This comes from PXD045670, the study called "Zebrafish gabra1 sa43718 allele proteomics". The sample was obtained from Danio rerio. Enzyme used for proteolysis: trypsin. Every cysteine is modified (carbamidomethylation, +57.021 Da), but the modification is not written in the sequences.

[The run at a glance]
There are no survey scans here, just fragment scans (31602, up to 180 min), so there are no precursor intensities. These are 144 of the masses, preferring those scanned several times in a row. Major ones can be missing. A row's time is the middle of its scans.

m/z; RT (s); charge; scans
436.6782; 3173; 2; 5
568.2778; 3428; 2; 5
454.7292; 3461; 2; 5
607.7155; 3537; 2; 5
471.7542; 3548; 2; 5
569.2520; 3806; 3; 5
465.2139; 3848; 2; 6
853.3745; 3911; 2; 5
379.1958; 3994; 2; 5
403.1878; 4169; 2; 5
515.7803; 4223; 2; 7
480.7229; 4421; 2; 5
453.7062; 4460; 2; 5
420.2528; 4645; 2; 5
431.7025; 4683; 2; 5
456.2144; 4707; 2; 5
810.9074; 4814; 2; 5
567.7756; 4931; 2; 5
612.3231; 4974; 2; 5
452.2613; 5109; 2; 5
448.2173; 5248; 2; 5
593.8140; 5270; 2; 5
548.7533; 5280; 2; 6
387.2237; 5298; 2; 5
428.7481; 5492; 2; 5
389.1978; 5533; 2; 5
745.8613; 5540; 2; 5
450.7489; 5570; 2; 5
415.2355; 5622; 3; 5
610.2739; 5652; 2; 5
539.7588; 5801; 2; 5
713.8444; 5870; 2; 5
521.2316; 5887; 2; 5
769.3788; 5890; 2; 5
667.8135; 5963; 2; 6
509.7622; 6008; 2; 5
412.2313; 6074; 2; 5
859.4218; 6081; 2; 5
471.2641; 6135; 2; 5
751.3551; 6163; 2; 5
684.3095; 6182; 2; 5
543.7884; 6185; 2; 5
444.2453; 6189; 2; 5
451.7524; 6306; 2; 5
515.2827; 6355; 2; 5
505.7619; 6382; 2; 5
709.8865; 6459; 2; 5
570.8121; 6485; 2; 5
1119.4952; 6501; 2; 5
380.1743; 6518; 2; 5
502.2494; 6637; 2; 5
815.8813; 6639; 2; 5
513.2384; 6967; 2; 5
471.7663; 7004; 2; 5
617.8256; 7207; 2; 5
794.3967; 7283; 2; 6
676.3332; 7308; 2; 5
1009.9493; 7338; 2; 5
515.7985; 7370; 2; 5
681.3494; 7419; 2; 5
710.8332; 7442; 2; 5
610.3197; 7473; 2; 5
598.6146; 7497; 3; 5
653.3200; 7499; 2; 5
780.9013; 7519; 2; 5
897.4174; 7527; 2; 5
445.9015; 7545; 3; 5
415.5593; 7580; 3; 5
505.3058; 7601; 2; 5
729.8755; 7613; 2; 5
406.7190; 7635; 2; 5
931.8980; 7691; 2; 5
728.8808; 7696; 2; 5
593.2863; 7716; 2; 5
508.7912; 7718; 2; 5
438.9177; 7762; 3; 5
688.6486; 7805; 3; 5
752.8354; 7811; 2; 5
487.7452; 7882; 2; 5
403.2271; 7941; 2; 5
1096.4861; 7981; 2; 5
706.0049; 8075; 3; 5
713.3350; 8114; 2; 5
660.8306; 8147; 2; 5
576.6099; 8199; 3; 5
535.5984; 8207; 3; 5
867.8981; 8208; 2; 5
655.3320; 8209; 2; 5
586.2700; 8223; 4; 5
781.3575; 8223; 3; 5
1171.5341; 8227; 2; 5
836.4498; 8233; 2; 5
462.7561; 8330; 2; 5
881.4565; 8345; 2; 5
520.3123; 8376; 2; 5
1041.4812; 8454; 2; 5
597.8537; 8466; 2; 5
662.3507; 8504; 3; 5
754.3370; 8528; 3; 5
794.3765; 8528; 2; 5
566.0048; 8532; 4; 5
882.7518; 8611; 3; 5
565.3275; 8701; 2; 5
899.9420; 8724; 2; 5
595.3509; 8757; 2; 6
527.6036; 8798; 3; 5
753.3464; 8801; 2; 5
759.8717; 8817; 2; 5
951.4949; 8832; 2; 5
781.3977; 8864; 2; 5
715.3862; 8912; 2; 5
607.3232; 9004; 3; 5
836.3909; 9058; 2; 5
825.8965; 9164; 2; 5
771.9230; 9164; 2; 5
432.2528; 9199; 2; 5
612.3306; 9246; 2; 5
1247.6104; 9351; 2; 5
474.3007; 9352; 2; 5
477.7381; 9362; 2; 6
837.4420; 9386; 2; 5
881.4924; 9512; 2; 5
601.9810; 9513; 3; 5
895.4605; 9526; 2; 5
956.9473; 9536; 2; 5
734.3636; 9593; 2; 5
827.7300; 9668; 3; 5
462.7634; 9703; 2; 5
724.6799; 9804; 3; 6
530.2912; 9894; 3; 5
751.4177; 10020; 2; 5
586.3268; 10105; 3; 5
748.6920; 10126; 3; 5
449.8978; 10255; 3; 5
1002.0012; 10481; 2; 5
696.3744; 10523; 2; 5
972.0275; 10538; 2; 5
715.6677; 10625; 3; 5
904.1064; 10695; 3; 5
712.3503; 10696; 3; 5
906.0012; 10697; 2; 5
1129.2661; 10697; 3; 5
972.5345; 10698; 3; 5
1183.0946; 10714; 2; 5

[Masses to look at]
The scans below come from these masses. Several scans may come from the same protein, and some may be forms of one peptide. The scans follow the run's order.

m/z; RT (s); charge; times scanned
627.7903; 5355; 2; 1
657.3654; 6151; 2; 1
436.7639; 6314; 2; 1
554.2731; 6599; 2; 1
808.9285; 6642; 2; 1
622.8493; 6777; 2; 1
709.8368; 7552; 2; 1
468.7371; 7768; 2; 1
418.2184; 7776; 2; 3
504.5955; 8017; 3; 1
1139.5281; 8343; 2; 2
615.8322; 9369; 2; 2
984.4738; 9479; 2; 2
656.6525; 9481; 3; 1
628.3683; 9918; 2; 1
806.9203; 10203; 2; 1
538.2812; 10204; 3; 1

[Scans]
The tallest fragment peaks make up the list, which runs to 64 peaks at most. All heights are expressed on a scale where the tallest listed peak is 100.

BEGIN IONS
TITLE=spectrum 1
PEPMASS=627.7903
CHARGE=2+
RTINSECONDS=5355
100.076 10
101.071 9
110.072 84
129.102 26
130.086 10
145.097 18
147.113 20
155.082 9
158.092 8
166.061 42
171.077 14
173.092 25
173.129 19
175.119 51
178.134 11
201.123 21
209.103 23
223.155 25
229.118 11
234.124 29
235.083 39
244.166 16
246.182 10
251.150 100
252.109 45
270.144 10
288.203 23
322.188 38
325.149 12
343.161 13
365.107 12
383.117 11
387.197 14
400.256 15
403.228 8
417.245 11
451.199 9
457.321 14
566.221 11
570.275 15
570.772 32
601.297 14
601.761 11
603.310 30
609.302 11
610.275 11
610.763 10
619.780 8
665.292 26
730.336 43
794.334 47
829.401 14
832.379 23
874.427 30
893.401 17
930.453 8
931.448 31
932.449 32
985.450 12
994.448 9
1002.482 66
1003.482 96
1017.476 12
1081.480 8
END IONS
Proposed sequence: NHENEVDELR
Estimated confidence: probable, 95%
Alternative assignments: none found
Marked peaks: 110.072 = imm. H | 158.092 = y(1)-17 | 175.119 = y(1) | 235.083 = b(2)-17 | 252.109 = b(2) | 288.203 = y(2) | 325.149 = int NEV-18 | 343.161 = int NEV | 417.245 = y(3) | 570.772 = y(9)^2+ | 874.427 = y(7) | 985.450 = y(8)-18 | 1003.482 = y(8)
Probable second peptide in the scan: ATSTVEVDM[Oxidation]ER/2 at m/z 627.29, with 173.092 = b(2) | 451.199 = y(3) | 566.221 = y(4) | 665.292 = y(5) | 794.334 = y(6) | 893.401 = y(7) | 994.448 = y(8) | 1081.480 = y(9)

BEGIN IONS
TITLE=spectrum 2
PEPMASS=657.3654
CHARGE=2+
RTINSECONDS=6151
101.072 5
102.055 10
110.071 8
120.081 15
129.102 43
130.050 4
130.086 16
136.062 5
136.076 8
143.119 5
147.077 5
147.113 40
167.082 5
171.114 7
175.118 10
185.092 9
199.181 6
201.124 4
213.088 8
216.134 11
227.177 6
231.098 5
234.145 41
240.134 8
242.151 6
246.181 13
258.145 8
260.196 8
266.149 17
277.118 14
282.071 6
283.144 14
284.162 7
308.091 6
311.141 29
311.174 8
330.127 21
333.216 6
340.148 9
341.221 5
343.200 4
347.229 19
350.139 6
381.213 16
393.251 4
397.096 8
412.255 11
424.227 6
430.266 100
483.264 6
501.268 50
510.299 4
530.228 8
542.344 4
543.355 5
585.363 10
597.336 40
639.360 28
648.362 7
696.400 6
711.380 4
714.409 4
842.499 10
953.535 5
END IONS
Proposed sequence: ETLQKEPELVK
Estimated confidence: probable, 90%
Alternative assignments: none found
Marked peaks: 101.072 = imm. Q | 102.055 = a(1) | 129.102 = y(1)-18 | 130.086 = y(1)-17 | 147.113 = y(1) | 213.088 = b(2)-18 | 231.098 = b(2) | 246.181 = y(2) | 585.363 = y(5) | 648.362 = parent-18^2+ | 696.400 = y(6)-18 | 714.409 = y(6) | 842.499 = y(7) | 953.535 = y(8)-17

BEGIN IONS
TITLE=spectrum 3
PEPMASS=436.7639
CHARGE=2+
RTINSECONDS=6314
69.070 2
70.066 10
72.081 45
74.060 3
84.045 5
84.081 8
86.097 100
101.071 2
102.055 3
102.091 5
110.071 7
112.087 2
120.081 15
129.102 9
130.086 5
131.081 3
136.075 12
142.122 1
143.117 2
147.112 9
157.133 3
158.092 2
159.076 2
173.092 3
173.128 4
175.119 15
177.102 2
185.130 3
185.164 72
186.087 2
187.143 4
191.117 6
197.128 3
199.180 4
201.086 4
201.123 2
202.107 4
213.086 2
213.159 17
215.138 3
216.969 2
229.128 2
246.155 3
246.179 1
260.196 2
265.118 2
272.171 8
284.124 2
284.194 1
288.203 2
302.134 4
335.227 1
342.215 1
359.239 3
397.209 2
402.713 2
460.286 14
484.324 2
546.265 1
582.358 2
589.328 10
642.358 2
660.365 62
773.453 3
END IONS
Proposed sequence: VIAETLAR
Estimated confidence: secure, 99%
Alternative assignments: none found
Marked peaks: 72.081 = imm. V | 74.060 = imm. T | 84.045 = imm. E-18 | 86.097 = imm. L/I | 102.055 = imm. E | 112.087 = imm. R-17 | 157.133 = int IA-28 | 158.092 = y(1)-17 | 173.092 = int AE-28 | 175.119 = y(1) | 185.130 = int IA | 185.164 = a(2) | 187.143 = int TL-28 | 197.128 = int TL-18 | 201.086 = int AE | 213.159 = b(2) | 215.138 = int TL | 229.128 = y(2)-17 | 246.155 = y(2) | 284.124 = int AET-18 | 284.194 = b(3) | 302.134 = int AET | 342.215 = y(3)-17 | 359.239 = y(3) | 460.286 = y(4) | 589.328 = y(5) | 642.358 = y(6)-18 | 660.365 = y(6) | 773.453 = y(7)

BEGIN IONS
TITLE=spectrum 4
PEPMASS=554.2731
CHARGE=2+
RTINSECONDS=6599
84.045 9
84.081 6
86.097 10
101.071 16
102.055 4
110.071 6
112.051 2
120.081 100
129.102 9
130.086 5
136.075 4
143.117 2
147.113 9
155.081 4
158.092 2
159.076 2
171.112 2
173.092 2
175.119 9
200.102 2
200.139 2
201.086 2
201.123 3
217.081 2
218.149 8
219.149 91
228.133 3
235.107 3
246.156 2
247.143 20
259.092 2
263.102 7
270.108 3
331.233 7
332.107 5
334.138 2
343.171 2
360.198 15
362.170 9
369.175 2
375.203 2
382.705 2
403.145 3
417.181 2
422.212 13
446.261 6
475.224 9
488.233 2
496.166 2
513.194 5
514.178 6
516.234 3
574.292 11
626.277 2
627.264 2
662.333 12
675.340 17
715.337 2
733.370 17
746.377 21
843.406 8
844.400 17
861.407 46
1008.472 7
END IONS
Proposed sequence: VFDATVDNAR
Estimated confidence: secure, 99%
Alternative assignments: none found
Marked peaks: 120.081 = imm. F | 155.081 = int AT-18 | 158.092 = y(1)-17 | 173.092 = int AT | 175.119 = y(1) | 201.123 = int TV | 219.149 = a(2) | 235.107 = int FD-28 | 246.156 = y(2) | 247.143 = b(2) | 263.102 = int FD | 334.138 = int FDA | 343.171 = y(3)-17 | 360.198 = y(3) | 362.170 = b(3) | 475.224 = y(4) | 574.292 = y(5) | 675.340 = y(6) | 746.377 = y(7) | 861.407 = y(8) | 1008.472 = y(9)
Probable second peptide in the scan: FVQASEDLAK/2 at m/z 554.29, with 147.113 = y(1) | 218.149 = y(2) | 331.233 = y(3) | 375.203 = b(3) | 446.261 = y(4) | 662.333 = y(6) | 733.370 = y(7)

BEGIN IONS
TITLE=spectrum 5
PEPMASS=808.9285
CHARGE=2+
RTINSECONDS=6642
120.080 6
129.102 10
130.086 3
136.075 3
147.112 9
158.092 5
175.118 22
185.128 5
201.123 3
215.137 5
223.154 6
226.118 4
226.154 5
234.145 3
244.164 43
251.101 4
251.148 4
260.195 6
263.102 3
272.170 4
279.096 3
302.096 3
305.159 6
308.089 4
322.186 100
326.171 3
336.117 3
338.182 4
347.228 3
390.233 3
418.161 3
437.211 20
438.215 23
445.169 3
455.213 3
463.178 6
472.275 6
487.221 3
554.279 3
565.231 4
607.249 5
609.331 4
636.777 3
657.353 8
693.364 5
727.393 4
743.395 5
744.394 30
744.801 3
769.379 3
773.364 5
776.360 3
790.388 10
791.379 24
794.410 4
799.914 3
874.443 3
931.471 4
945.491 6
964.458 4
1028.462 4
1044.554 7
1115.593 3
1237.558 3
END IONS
Proposed sequence: ELETVVAHQHPDLK at M+1
Estimated confidence: probable, 90%
Alternative assignments: none found
Marked peaks: 129.102 = y(1)-18 | 130.086 = y(1)-17 | 147.112 = y(1) | 215.137 = a(2) | 260.195 = y(2) | 455.213 = b(4)-18 | 472.275 = y(4) | 554.279 = b(5)-18 | 609.331 = y(5) | 799.914 = parent-17^2+ | 874.443 = y(7) | 945.491 = y(8) | 1044.554 = y(9)

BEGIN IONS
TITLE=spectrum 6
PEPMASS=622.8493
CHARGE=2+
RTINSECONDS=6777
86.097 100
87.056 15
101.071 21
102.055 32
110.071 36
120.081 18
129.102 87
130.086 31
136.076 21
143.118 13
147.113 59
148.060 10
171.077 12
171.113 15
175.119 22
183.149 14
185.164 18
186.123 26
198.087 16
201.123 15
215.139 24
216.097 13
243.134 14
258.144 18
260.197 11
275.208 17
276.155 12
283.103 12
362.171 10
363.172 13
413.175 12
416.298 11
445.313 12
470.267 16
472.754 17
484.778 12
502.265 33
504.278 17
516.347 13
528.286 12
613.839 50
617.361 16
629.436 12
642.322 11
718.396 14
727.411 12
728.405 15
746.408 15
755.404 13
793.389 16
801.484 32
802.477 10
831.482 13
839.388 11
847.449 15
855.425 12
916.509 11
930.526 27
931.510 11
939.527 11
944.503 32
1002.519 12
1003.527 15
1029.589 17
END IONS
Proposed sequence: QSVEGDIAGLKK
Estimated confidence: secure, 99%
Alternative assignments: none found
Marked peaks: 86.097 = imm. L/I | 101.071 = a(1) | 102.055 = imm. E | 129.102 = y(1)-18 | 130.086 = y(1)-17 | 147.113 = y(1) | 198.087 = b(2)-18 | 216.097 = b(2) | 275.208 = y(2) | 445.313 = y(4) | 516.347 = y(5) | 613.839 = parent-18^2+ | 629.436 = y(6) | 801.484 = y(8) | 839.388 = b(9)-18 | 930.526 = y(9) | 1029.589 = y(10)
Probable second peptide in the scan: EGNPTEITVER/2 at m/z 622.81, with 175.119 = y(1) | 504.278 = y(4) | 617.361 = y(5) | 746.408 = y(6) | 847.449 = y(7) | 944.503 = y(8)

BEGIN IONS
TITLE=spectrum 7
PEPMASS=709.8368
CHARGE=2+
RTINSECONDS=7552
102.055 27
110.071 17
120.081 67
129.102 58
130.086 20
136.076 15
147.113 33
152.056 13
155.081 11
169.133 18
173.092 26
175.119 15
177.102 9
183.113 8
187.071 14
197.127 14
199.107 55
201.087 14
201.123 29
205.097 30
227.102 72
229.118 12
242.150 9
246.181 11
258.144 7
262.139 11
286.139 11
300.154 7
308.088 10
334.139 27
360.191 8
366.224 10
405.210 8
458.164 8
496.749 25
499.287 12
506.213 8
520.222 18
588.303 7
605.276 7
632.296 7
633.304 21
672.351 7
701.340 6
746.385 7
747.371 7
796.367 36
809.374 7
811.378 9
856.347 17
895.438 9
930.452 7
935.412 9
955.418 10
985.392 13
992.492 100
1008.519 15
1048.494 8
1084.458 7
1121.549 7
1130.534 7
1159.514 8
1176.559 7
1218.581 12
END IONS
Proposed sequence: AEPEPVYIDEEK
Estimated confidence: secure, 99%
Alternative assignments: none found
Marked peaks: 102.055 = imm. E | 129.102 = y(1)-18 | 130.086 = y(1)-17 | 136.076 = imm. Y | 147.113 = y(1) | 173.092 = a(2) | 201.087 = b(2) | 258.144 = y(2)-18 | 360.191 = int PVY | 496.749 = y(8)^2+ | 520.222 = y(4) | 588.303 = int PVYID | 633.304 = y(5) | 796.367 = y(6) | 895.438 = y(7) | 992.492 = y(8) | 1121.549 = y(9) | 1218.581 = y(10)

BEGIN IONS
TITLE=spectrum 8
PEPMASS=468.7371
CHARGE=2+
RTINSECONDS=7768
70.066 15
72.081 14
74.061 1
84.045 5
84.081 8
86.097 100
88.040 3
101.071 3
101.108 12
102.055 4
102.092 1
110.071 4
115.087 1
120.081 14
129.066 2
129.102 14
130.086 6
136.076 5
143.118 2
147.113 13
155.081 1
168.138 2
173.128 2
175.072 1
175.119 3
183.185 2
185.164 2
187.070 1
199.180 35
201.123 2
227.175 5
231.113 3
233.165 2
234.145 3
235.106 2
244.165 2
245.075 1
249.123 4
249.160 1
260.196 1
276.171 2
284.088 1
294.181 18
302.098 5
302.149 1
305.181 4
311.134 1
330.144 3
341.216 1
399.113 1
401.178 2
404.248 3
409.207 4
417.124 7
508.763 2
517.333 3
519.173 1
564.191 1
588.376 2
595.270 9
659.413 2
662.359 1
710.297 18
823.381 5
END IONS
Proposed sequence: LLDGEDFK
Estimated confidence: secure, 98%
Alternative assignments: none found
Marked peaks: 84.045 = imm. E-18 | 84.081 = imm. K-17 | 86.097 = imm. L/I | 88.040 = imm. D | 101.108 = imm. K | 102.055 = imm. E | 120.081 = imm. F | 129.102 = y(1)-18 | 130.086 = y(1)-17 | 147.113 = y(1) | 187.070 = int GE | 199.180 = a(2) | 227.175 = b(2) | 245.075 = int ED | 276.171 = y(2)-18 | 284.088 = int DGE-18 | 294.181 = y(2) | 302.098 = int DGE | 409.207 = y(3) | 417.124 = int DGED | 595.270 = y(5) | 710.297 = y(6) | 823.381 = y(7)

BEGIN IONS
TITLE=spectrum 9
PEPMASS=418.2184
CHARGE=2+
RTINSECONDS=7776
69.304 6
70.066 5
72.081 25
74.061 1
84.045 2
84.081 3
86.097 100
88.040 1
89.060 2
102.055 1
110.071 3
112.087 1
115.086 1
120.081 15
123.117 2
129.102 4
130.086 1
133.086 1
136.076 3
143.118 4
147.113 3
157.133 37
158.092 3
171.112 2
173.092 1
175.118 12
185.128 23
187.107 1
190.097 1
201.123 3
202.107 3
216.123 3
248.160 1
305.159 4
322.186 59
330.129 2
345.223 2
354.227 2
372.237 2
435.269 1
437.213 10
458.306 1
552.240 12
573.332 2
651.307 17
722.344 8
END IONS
Proposed sequence: LAVDDFR
Estimated confidence: secure, 98%
Alternative assignments: none found
Marked peaks: 72.081 = imm. V | 86.097 = imm. L/I | 88.040 = imm. D | 112.087 = imm. R-17 | 120.081 = imm. F | 143.118 = int AV-28 | 157.133 = a(2) | 158.092 = y(1)-17 | 171.112 = int AV | 175.118 = y(1) | 185.128 = b(2) | 305.159 = y(2)-17 | 322.186 = y(2) | 330.129 = int VDD | 437.213 = y(3) | 552.240 = y(4) | 651.307 = y(5) | 722.344 = y(6)

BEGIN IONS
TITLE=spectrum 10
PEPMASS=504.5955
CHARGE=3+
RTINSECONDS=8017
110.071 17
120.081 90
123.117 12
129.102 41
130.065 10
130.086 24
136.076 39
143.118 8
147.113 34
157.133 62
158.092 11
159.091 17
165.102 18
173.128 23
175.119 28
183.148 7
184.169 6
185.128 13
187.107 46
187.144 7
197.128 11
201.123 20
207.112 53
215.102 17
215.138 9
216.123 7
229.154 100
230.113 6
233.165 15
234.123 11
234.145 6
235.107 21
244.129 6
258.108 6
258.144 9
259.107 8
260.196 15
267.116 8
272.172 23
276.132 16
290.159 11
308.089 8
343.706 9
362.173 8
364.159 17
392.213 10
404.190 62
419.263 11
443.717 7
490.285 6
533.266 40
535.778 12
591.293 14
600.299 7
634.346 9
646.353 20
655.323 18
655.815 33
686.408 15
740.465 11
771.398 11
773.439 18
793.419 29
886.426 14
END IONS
Proposed sequence: ALQEALDHELTGSK
Estimated confidence: secure, 99%
Alternative assignments: none found
Marked peaks: 110.071 = imm. H | 129.102 = y(1)-18 | 130.086 = y(1)-17 | 147.113 = y(1) | 157.133 = a(2) | 185.128 = b(2) | 234.145 = y(2) | 392.213 = y(4) | 443.717 = y(8)^2+ | 535.778 = y(10)^2+ | 591.293 = y(11)-18^2+ | 600.299 = y(11)^2+ | 634.346 = y(6) | 655.323 = y(12)-18^2+ | 655.815 = y(12)-17^2+ | 771.398 = y(7) | 886.426 = y(8)

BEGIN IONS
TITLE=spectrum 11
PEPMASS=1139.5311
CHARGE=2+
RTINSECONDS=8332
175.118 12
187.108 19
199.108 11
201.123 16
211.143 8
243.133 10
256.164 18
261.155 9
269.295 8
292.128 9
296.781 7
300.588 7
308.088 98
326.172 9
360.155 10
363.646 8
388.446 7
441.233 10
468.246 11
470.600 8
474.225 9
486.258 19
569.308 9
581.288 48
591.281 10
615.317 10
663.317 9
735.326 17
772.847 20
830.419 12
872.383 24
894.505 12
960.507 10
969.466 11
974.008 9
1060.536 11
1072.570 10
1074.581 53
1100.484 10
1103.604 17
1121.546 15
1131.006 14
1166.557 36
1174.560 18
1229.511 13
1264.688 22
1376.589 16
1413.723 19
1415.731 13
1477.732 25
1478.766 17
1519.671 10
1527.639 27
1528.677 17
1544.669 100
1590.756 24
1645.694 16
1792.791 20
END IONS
Proposed sequence: AALETFTPAFNQDHGSSNENK
Estimated confidence: probable, 90%
Alternative assignments: none found
Marked peaks: 256.164 = b(3) | 261.155 = y(2) | 468.246 = b(5)-18 | 486.258 = b(5) | 591.281 = y(5) | 615.317 = b(6)-18 | 735.326 = y(7) | 772.847 = y(14)^2+ | 872.383 = y(8) | 1131.006 = parent-17^2+ | 1229.511 = y(11) | 1376.589 = y(12) | 1527.639 = y(14)-17 | 1544.669 = y(14) | 1645.694 = y(15) | 1792.791 = y(16)

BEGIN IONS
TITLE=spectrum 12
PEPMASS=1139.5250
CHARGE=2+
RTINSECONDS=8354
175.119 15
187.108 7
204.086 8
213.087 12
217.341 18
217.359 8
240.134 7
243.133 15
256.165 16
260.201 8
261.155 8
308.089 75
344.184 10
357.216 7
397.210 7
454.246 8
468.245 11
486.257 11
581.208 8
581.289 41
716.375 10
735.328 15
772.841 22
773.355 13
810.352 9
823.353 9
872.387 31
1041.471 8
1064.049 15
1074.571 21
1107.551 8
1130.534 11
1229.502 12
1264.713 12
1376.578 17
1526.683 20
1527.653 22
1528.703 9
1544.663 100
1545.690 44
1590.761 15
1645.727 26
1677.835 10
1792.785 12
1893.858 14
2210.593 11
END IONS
The same precursor as scan 11 and at about the same time. The peaks in common include that scan's y(7), y(8), y(11), y(12), y(14), y(14)^2+, y(15) and y(16).
Proposed sequence: AALETFTPAFNQDHGSSNENK
Estimated confidence: secure, 99%
Alternative assignments: none found
Marked peaks: 243.133 = int LE | 256.165 = b(3) | 261.155 = y(2) | 344.184 = int LET | 468.245 = b(5)-18 | 486.257 = b(5) | 716.375 = b(7)-18 | 735.328 = y(7) | 772.841 = y(14)^2+ | 823.353 = y(15)^2+ | 872.387 = y(8) | 1130.534 = parent-18^2+ | 1229.502 = y(11) | 1376.578 = y(12) | 1526.683 = b(14)-17 | 1527.653 = y(14)-17 | 1544.663 = y(14) | 1645.727 = y(15) | 1792.785 = y(16) | 1893.858 = y(17)

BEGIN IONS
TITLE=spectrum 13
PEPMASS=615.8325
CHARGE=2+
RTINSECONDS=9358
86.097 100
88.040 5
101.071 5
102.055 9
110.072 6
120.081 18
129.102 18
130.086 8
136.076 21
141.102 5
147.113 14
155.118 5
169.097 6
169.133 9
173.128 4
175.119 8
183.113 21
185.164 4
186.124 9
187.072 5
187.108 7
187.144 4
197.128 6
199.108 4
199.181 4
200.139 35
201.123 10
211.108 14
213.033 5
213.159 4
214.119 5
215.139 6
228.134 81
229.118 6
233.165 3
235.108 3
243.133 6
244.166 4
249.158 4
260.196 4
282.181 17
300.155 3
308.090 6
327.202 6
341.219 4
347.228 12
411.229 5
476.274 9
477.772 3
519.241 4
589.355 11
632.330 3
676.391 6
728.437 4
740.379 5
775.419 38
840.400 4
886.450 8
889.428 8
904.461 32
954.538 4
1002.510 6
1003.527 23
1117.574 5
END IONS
Proposed sequence: LNVEGEIESLK
Estimated confidence: secure, 99%
Alternative assignments: none found
Marked peaks: 86.097 = imm. L/I | 102.055 = imm. E | 129.102 = y(1)-18 | 130.086 = y(1)-17 | 147.113 = y(1) | 173.128 = int SL-28 | 183.113 = int SL-18 | 186.124 = int NV-28 | 187.072 = int EG | 200.139 = a(2) | 201.123 = int SL | 211.108 = b(2)-17 | 214.119 = int NV | 215.139 = int EI-28 | 228.134 = b(2) | 229.118 = int VE | 243.133 = int EI | 260.196 = y(2) | 300.155 = int GEI | 327.202 = b(3) | 347.228 = y(3) | 476.274 = y(4) | 589.355 = y(5) | 775.419 = y(7) | 886.450 = y(8)-18 | 904.461 = y(8) | 1003.527 = y(9) | 1117.574 = y(10)

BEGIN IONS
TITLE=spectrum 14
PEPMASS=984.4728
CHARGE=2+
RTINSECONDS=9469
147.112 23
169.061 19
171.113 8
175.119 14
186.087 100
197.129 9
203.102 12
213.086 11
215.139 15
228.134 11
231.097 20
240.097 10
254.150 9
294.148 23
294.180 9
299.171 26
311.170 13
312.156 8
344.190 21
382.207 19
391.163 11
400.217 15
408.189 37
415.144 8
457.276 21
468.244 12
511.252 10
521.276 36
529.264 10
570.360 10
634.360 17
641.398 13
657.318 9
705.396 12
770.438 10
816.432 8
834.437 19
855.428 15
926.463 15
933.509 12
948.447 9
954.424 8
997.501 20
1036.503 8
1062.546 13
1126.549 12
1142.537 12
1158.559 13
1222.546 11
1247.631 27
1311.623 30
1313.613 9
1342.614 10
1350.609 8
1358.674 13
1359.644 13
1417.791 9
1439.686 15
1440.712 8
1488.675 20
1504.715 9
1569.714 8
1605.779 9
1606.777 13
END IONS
Proposed sequence: ANITEQGQEYEALLNM[Oxidation]K
Estimated confidence: secure, 99%
Alternative assignments: none found
Marked peaks: 147.112 = y(1) | 169.061 = b(2)-17 | 186.087 = b(2) | 197.129 = int IT-18 | 203.102 = int TE-28 | 213.086 = int TE-18 | 215.139 = int IT | 228.134 = int NI | 231.097 = int TE | 294.148 = y(2) | 299.171 = b(3) | 344.190 = y(3)-64 | 382.207 = b(4)-18 | 391.163 = y(3)-17 | 400.217 = b(4) | 408.189 = y(3) | 457.276 = y(4)-64 | 511.252 = b(5)-18 | 521.276 = y(4) | 529.264 = b(5) | 570.360 = y(5)-64 | 634.360 = y(5) | 641.398 = y(6)-64 | 657.318 = b(6) | 705.396 = y(6) | 770.438 = y(7)-64 | 816.432 = y(7)-18 | 834.437 = y(7) | 933.509 = y(8)-64 | 954.424 = b(9)-17 | 997.501 = y(8) | 1062.546 = y(9)-64 | 1126.549 = y(9) | 1247.631 = y(11)-64 | 1311.623 = y(11) | 1439.686 = y(12) | 1605.779 = y(14)-64 | 1606.777 = y(14)-64 13C

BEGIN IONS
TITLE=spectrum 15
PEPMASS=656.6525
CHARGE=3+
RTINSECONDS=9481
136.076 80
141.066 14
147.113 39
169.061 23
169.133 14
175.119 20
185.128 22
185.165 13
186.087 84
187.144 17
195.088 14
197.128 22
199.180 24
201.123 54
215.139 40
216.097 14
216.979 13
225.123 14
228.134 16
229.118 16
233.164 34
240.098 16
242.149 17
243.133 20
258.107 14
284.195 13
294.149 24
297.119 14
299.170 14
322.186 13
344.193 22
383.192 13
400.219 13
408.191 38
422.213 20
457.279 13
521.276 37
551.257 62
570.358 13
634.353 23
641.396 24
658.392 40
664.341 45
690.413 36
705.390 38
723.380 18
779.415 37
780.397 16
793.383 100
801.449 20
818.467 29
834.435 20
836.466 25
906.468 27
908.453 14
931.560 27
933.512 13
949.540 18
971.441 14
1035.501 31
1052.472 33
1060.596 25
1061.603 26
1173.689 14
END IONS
Same neutral mass as scan 14, at another charge and at about the same time. Recurring here: scan 14's b(4), y(1), y(2), y(3), y(4), y(5), y(6) and y(7).
Proposed sequence: ANITEQGQEYEALLNM[Oxidation]K
Estimated confidence: secure, 99%
Alternative assignments: none found
Marked peaks: 136.076 = imm. Y | 147.113 = y(1) | 169.061 = b(2)-17 | 186.087 = b(2) | 294.149 = y(2) | 299.170 = b(3) | 344.193 = y(3)-64 | 383.192 = b(4)-17 | 400.219 = b(4) | 408.191 = y(3) | 457.279 = y(4)-64 | 521.276 = y(4) | 570.358 = y(5)-64 | 634.353 = y(5) | 641.396 = y(6)-64 | 705.390 = y(6) | 834.435 = y(7) | 971.441 = b(9)

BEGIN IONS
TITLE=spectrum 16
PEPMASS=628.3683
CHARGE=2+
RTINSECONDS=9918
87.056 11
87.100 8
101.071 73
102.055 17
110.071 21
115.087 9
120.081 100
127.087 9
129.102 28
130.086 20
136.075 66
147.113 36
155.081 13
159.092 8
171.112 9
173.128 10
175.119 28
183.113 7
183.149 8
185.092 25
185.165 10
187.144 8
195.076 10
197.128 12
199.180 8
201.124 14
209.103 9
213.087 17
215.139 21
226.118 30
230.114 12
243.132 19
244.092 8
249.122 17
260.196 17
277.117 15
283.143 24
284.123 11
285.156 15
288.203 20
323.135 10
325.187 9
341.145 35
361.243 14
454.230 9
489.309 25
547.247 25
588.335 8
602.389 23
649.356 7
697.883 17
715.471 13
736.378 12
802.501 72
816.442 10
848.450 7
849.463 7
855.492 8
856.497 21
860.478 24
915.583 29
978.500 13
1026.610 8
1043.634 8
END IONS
Proposed sequence: DPQLSLIGATIK
Estimated confidence: secure, 99%
Alternative assignments: none found
Marked peaks: 101.071 = imm. Q | 129.102 = y(1)-18 | 130.086 = y(1)-17 | 147.113 = y(1) | 185.092 = a(2) | 195.076 = b(2)-18 | 213.087 = b(2) | 230.114 = int GAT | 260.196 = y(2) | 323.135 = b(3)-18 | 341.145 = b(3) | 361.243 = y(3) | 454.230 = b(4) | 489.309 = y(5) | 602.389 = y(6) | 715.471 = y(7) | 802.501 = y(8) | 915.583 = y(9) | 1026.610 = y(10)-17 | 1043.634 = y(10)

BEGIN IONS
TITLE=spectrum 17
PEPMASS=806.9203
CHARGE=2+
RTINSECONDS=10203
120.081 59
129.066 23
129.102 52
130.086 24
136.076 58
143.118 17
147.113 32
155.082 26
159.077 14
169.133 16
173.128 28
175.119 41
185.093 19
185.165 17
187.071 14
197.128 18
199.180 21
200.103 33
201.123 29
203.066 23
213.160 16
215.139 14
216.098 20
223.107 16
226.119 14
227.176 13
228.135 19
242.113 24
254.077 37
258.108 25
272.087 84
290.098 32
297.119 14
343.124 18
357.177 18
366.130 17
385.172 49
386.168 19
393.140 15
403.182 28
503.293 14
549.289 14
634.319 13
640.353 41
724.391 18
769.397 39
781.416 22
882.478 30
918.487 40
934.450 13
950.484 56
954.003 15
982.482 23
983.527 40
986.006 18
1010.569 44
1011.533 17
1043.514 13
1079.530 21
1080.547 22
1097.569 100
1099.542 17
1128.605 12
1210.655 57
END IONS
Proposed sequence: DSSIINTLEHQLSR
Estimated confidence: secure, 99%
Alternative assignments: none found
Marked peaks: 175.119 = y(1) | 203.066 = b(2) | 272.087 = b(3)-18 | 290.098 = b(3) | 385.172 = b(4)-18 | 403.182 = b(4) | 503.293 = y(4) | 549.289 = y(9)^2+ | 640.353 = y(5) | 769.397 = y(6) | 882.478 = y(7) | 983.527 = y(8) | 1080.547 = y(9)-17 | 1097.569 = y(9) | 1210.655 = y(10)

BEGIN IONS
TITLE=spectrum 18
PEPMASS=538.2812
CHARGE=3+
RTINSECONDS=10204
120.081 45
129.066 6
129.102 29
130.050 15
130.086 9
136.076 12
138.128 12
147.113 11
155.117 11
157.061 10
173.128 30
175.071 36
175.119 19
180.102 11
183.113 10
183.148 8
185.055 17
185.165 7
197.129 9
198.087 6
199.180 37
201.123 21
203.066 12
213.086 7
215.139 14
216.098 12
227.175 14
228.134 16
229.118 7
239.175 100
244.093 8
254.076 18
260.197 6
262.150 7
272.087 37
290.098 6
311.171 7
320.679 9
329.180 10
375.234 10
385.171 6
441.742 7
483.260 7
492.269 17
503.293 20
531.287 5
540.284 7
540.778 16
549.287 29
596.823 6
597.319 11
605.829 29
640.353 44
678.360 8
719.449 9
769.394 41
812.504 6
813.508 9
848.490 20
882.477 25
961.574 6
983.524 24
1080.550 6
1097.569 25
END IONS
The same neutral mass as scan 17, in a different charge state and at about the same time. The peaks in common include scan 17's y(1), y(4), y(5), y(6), y(7), y(8), y(9) and y(9)^2+.
Proposed sequence: DSSIINTLEHQLSR
Estimated confidence: secure, 99%
Alternative assignments: none found
Marked peaks: 173.128 = int SI-28 | 175.071 = a(2) | 175.119 = y(1) | 183.113 = int SI-18 | 185.055 = b(2)-18 | 197.129 = int TL-18 | 198.087 = int NT-18 | 199.180 = int II-28 | 201.123 = int SI | 203.066 = b(2) | 215.139 = int TL | 216.098 = int NT | 227.175 = int II | 228.134 = int IN | 262.150 = y(2) | 272.087 = b(3)-18 | 290.098 = b(3) | 311.171 = int INT-18 | 320.679 = y(5)^2+ | 329.180 = int INT | 375.234 = y(3) | 385.171 = b(4)-18 | 441.742 = y(7)^2+ | 483.260 = y(8)-18^2+ | 492.269 = y(8)^2+ | 503.293 = y(4) | 540.284 = y(9)-18^2+ | 540.778 = y(9)-17^2+ | 549.287 = y(9)^2+ | 596.823 = y(10)-18^2+ | 597.319 = y(10)-17^2+ | 605.829 = y(10)^2+ | 640.353 = y(5) | 769.394 = y(6) | 882.477 = y(7) | 983.524 = y(8) | 1080.550 = y(9)-17 | 1097.569 = y(9)

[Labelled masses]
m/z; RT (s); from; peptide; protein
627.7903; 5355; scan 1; NHENEVDELR; krt18b (or a close relative)
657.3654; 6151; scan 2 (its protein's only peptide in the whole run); ETLQKEPELVK; si:ch211-266g18.10 (rests on one peptide)
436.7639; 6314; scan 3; VIAETLAR; ncln
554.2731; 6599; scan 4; VFDATVDNAR; krt18b (or a close relative)
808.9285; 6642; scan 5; ELETVVAHQHPDLK at M+1; ncln
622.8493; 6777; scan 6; QSVEGDIAGLKK; krt18b (or a close relative)
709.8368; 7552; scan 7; AEPEPVYIDEEK; stam2
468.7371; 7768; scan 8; LLDGEDFK; krt18b (or a close relative)
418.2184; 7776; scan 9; LAVDDFR; krt18b (or a close relative)
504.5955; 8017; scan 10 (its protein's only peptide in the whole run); ALQEALDHELTGSK; atrxl (rests on one peptide)
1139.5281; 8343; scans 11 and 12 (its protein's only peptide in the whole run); AALETFTPAFNQDHGSSNENK; tssc4 (rests on one peptide)
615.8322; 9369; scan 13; LNVEGEIESLK; krt18b (or a close relative)
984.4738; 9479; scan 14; ANITEQGQEYEALLNM[Oxidation]K; krt18b (or a close relative)
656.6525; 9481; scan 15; ANITEQGQEYEALLNM[Oxidation]K; krt18b (or a close relative)
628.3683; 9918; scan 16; DPQLSLIGATIK; stam2
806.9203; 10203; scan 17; DSSIINTLEHQLSR; ncln
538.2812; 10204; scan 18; DSSIINTLEHQLSR; ncln

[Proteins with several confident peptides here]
- Scans 1, 4, 6, 8, 9, 13, 14 and 15: 7 peptides of Keratin, type I cytoskeletal 18b (krt18b, Q6PHE4). These scans cover residues 148-157, 167-173, 184-195, 205-215, 224-233, 362-378 and 391-398 of its 405 residues.
- Scans 3, 5, 17 and 18: 3 peptides of BOS complex subunit ncln (ncln, Q6NZ07). These scans cover residues 333-346, 425-432 and 480-493 of its 572 residues.
- Scans 7 and 16: 2 peptides of Signal transducing adapter molecule 2 (stam2, A8WI00). These scans cover residues 122-133 and 286-297 of its 509 residues.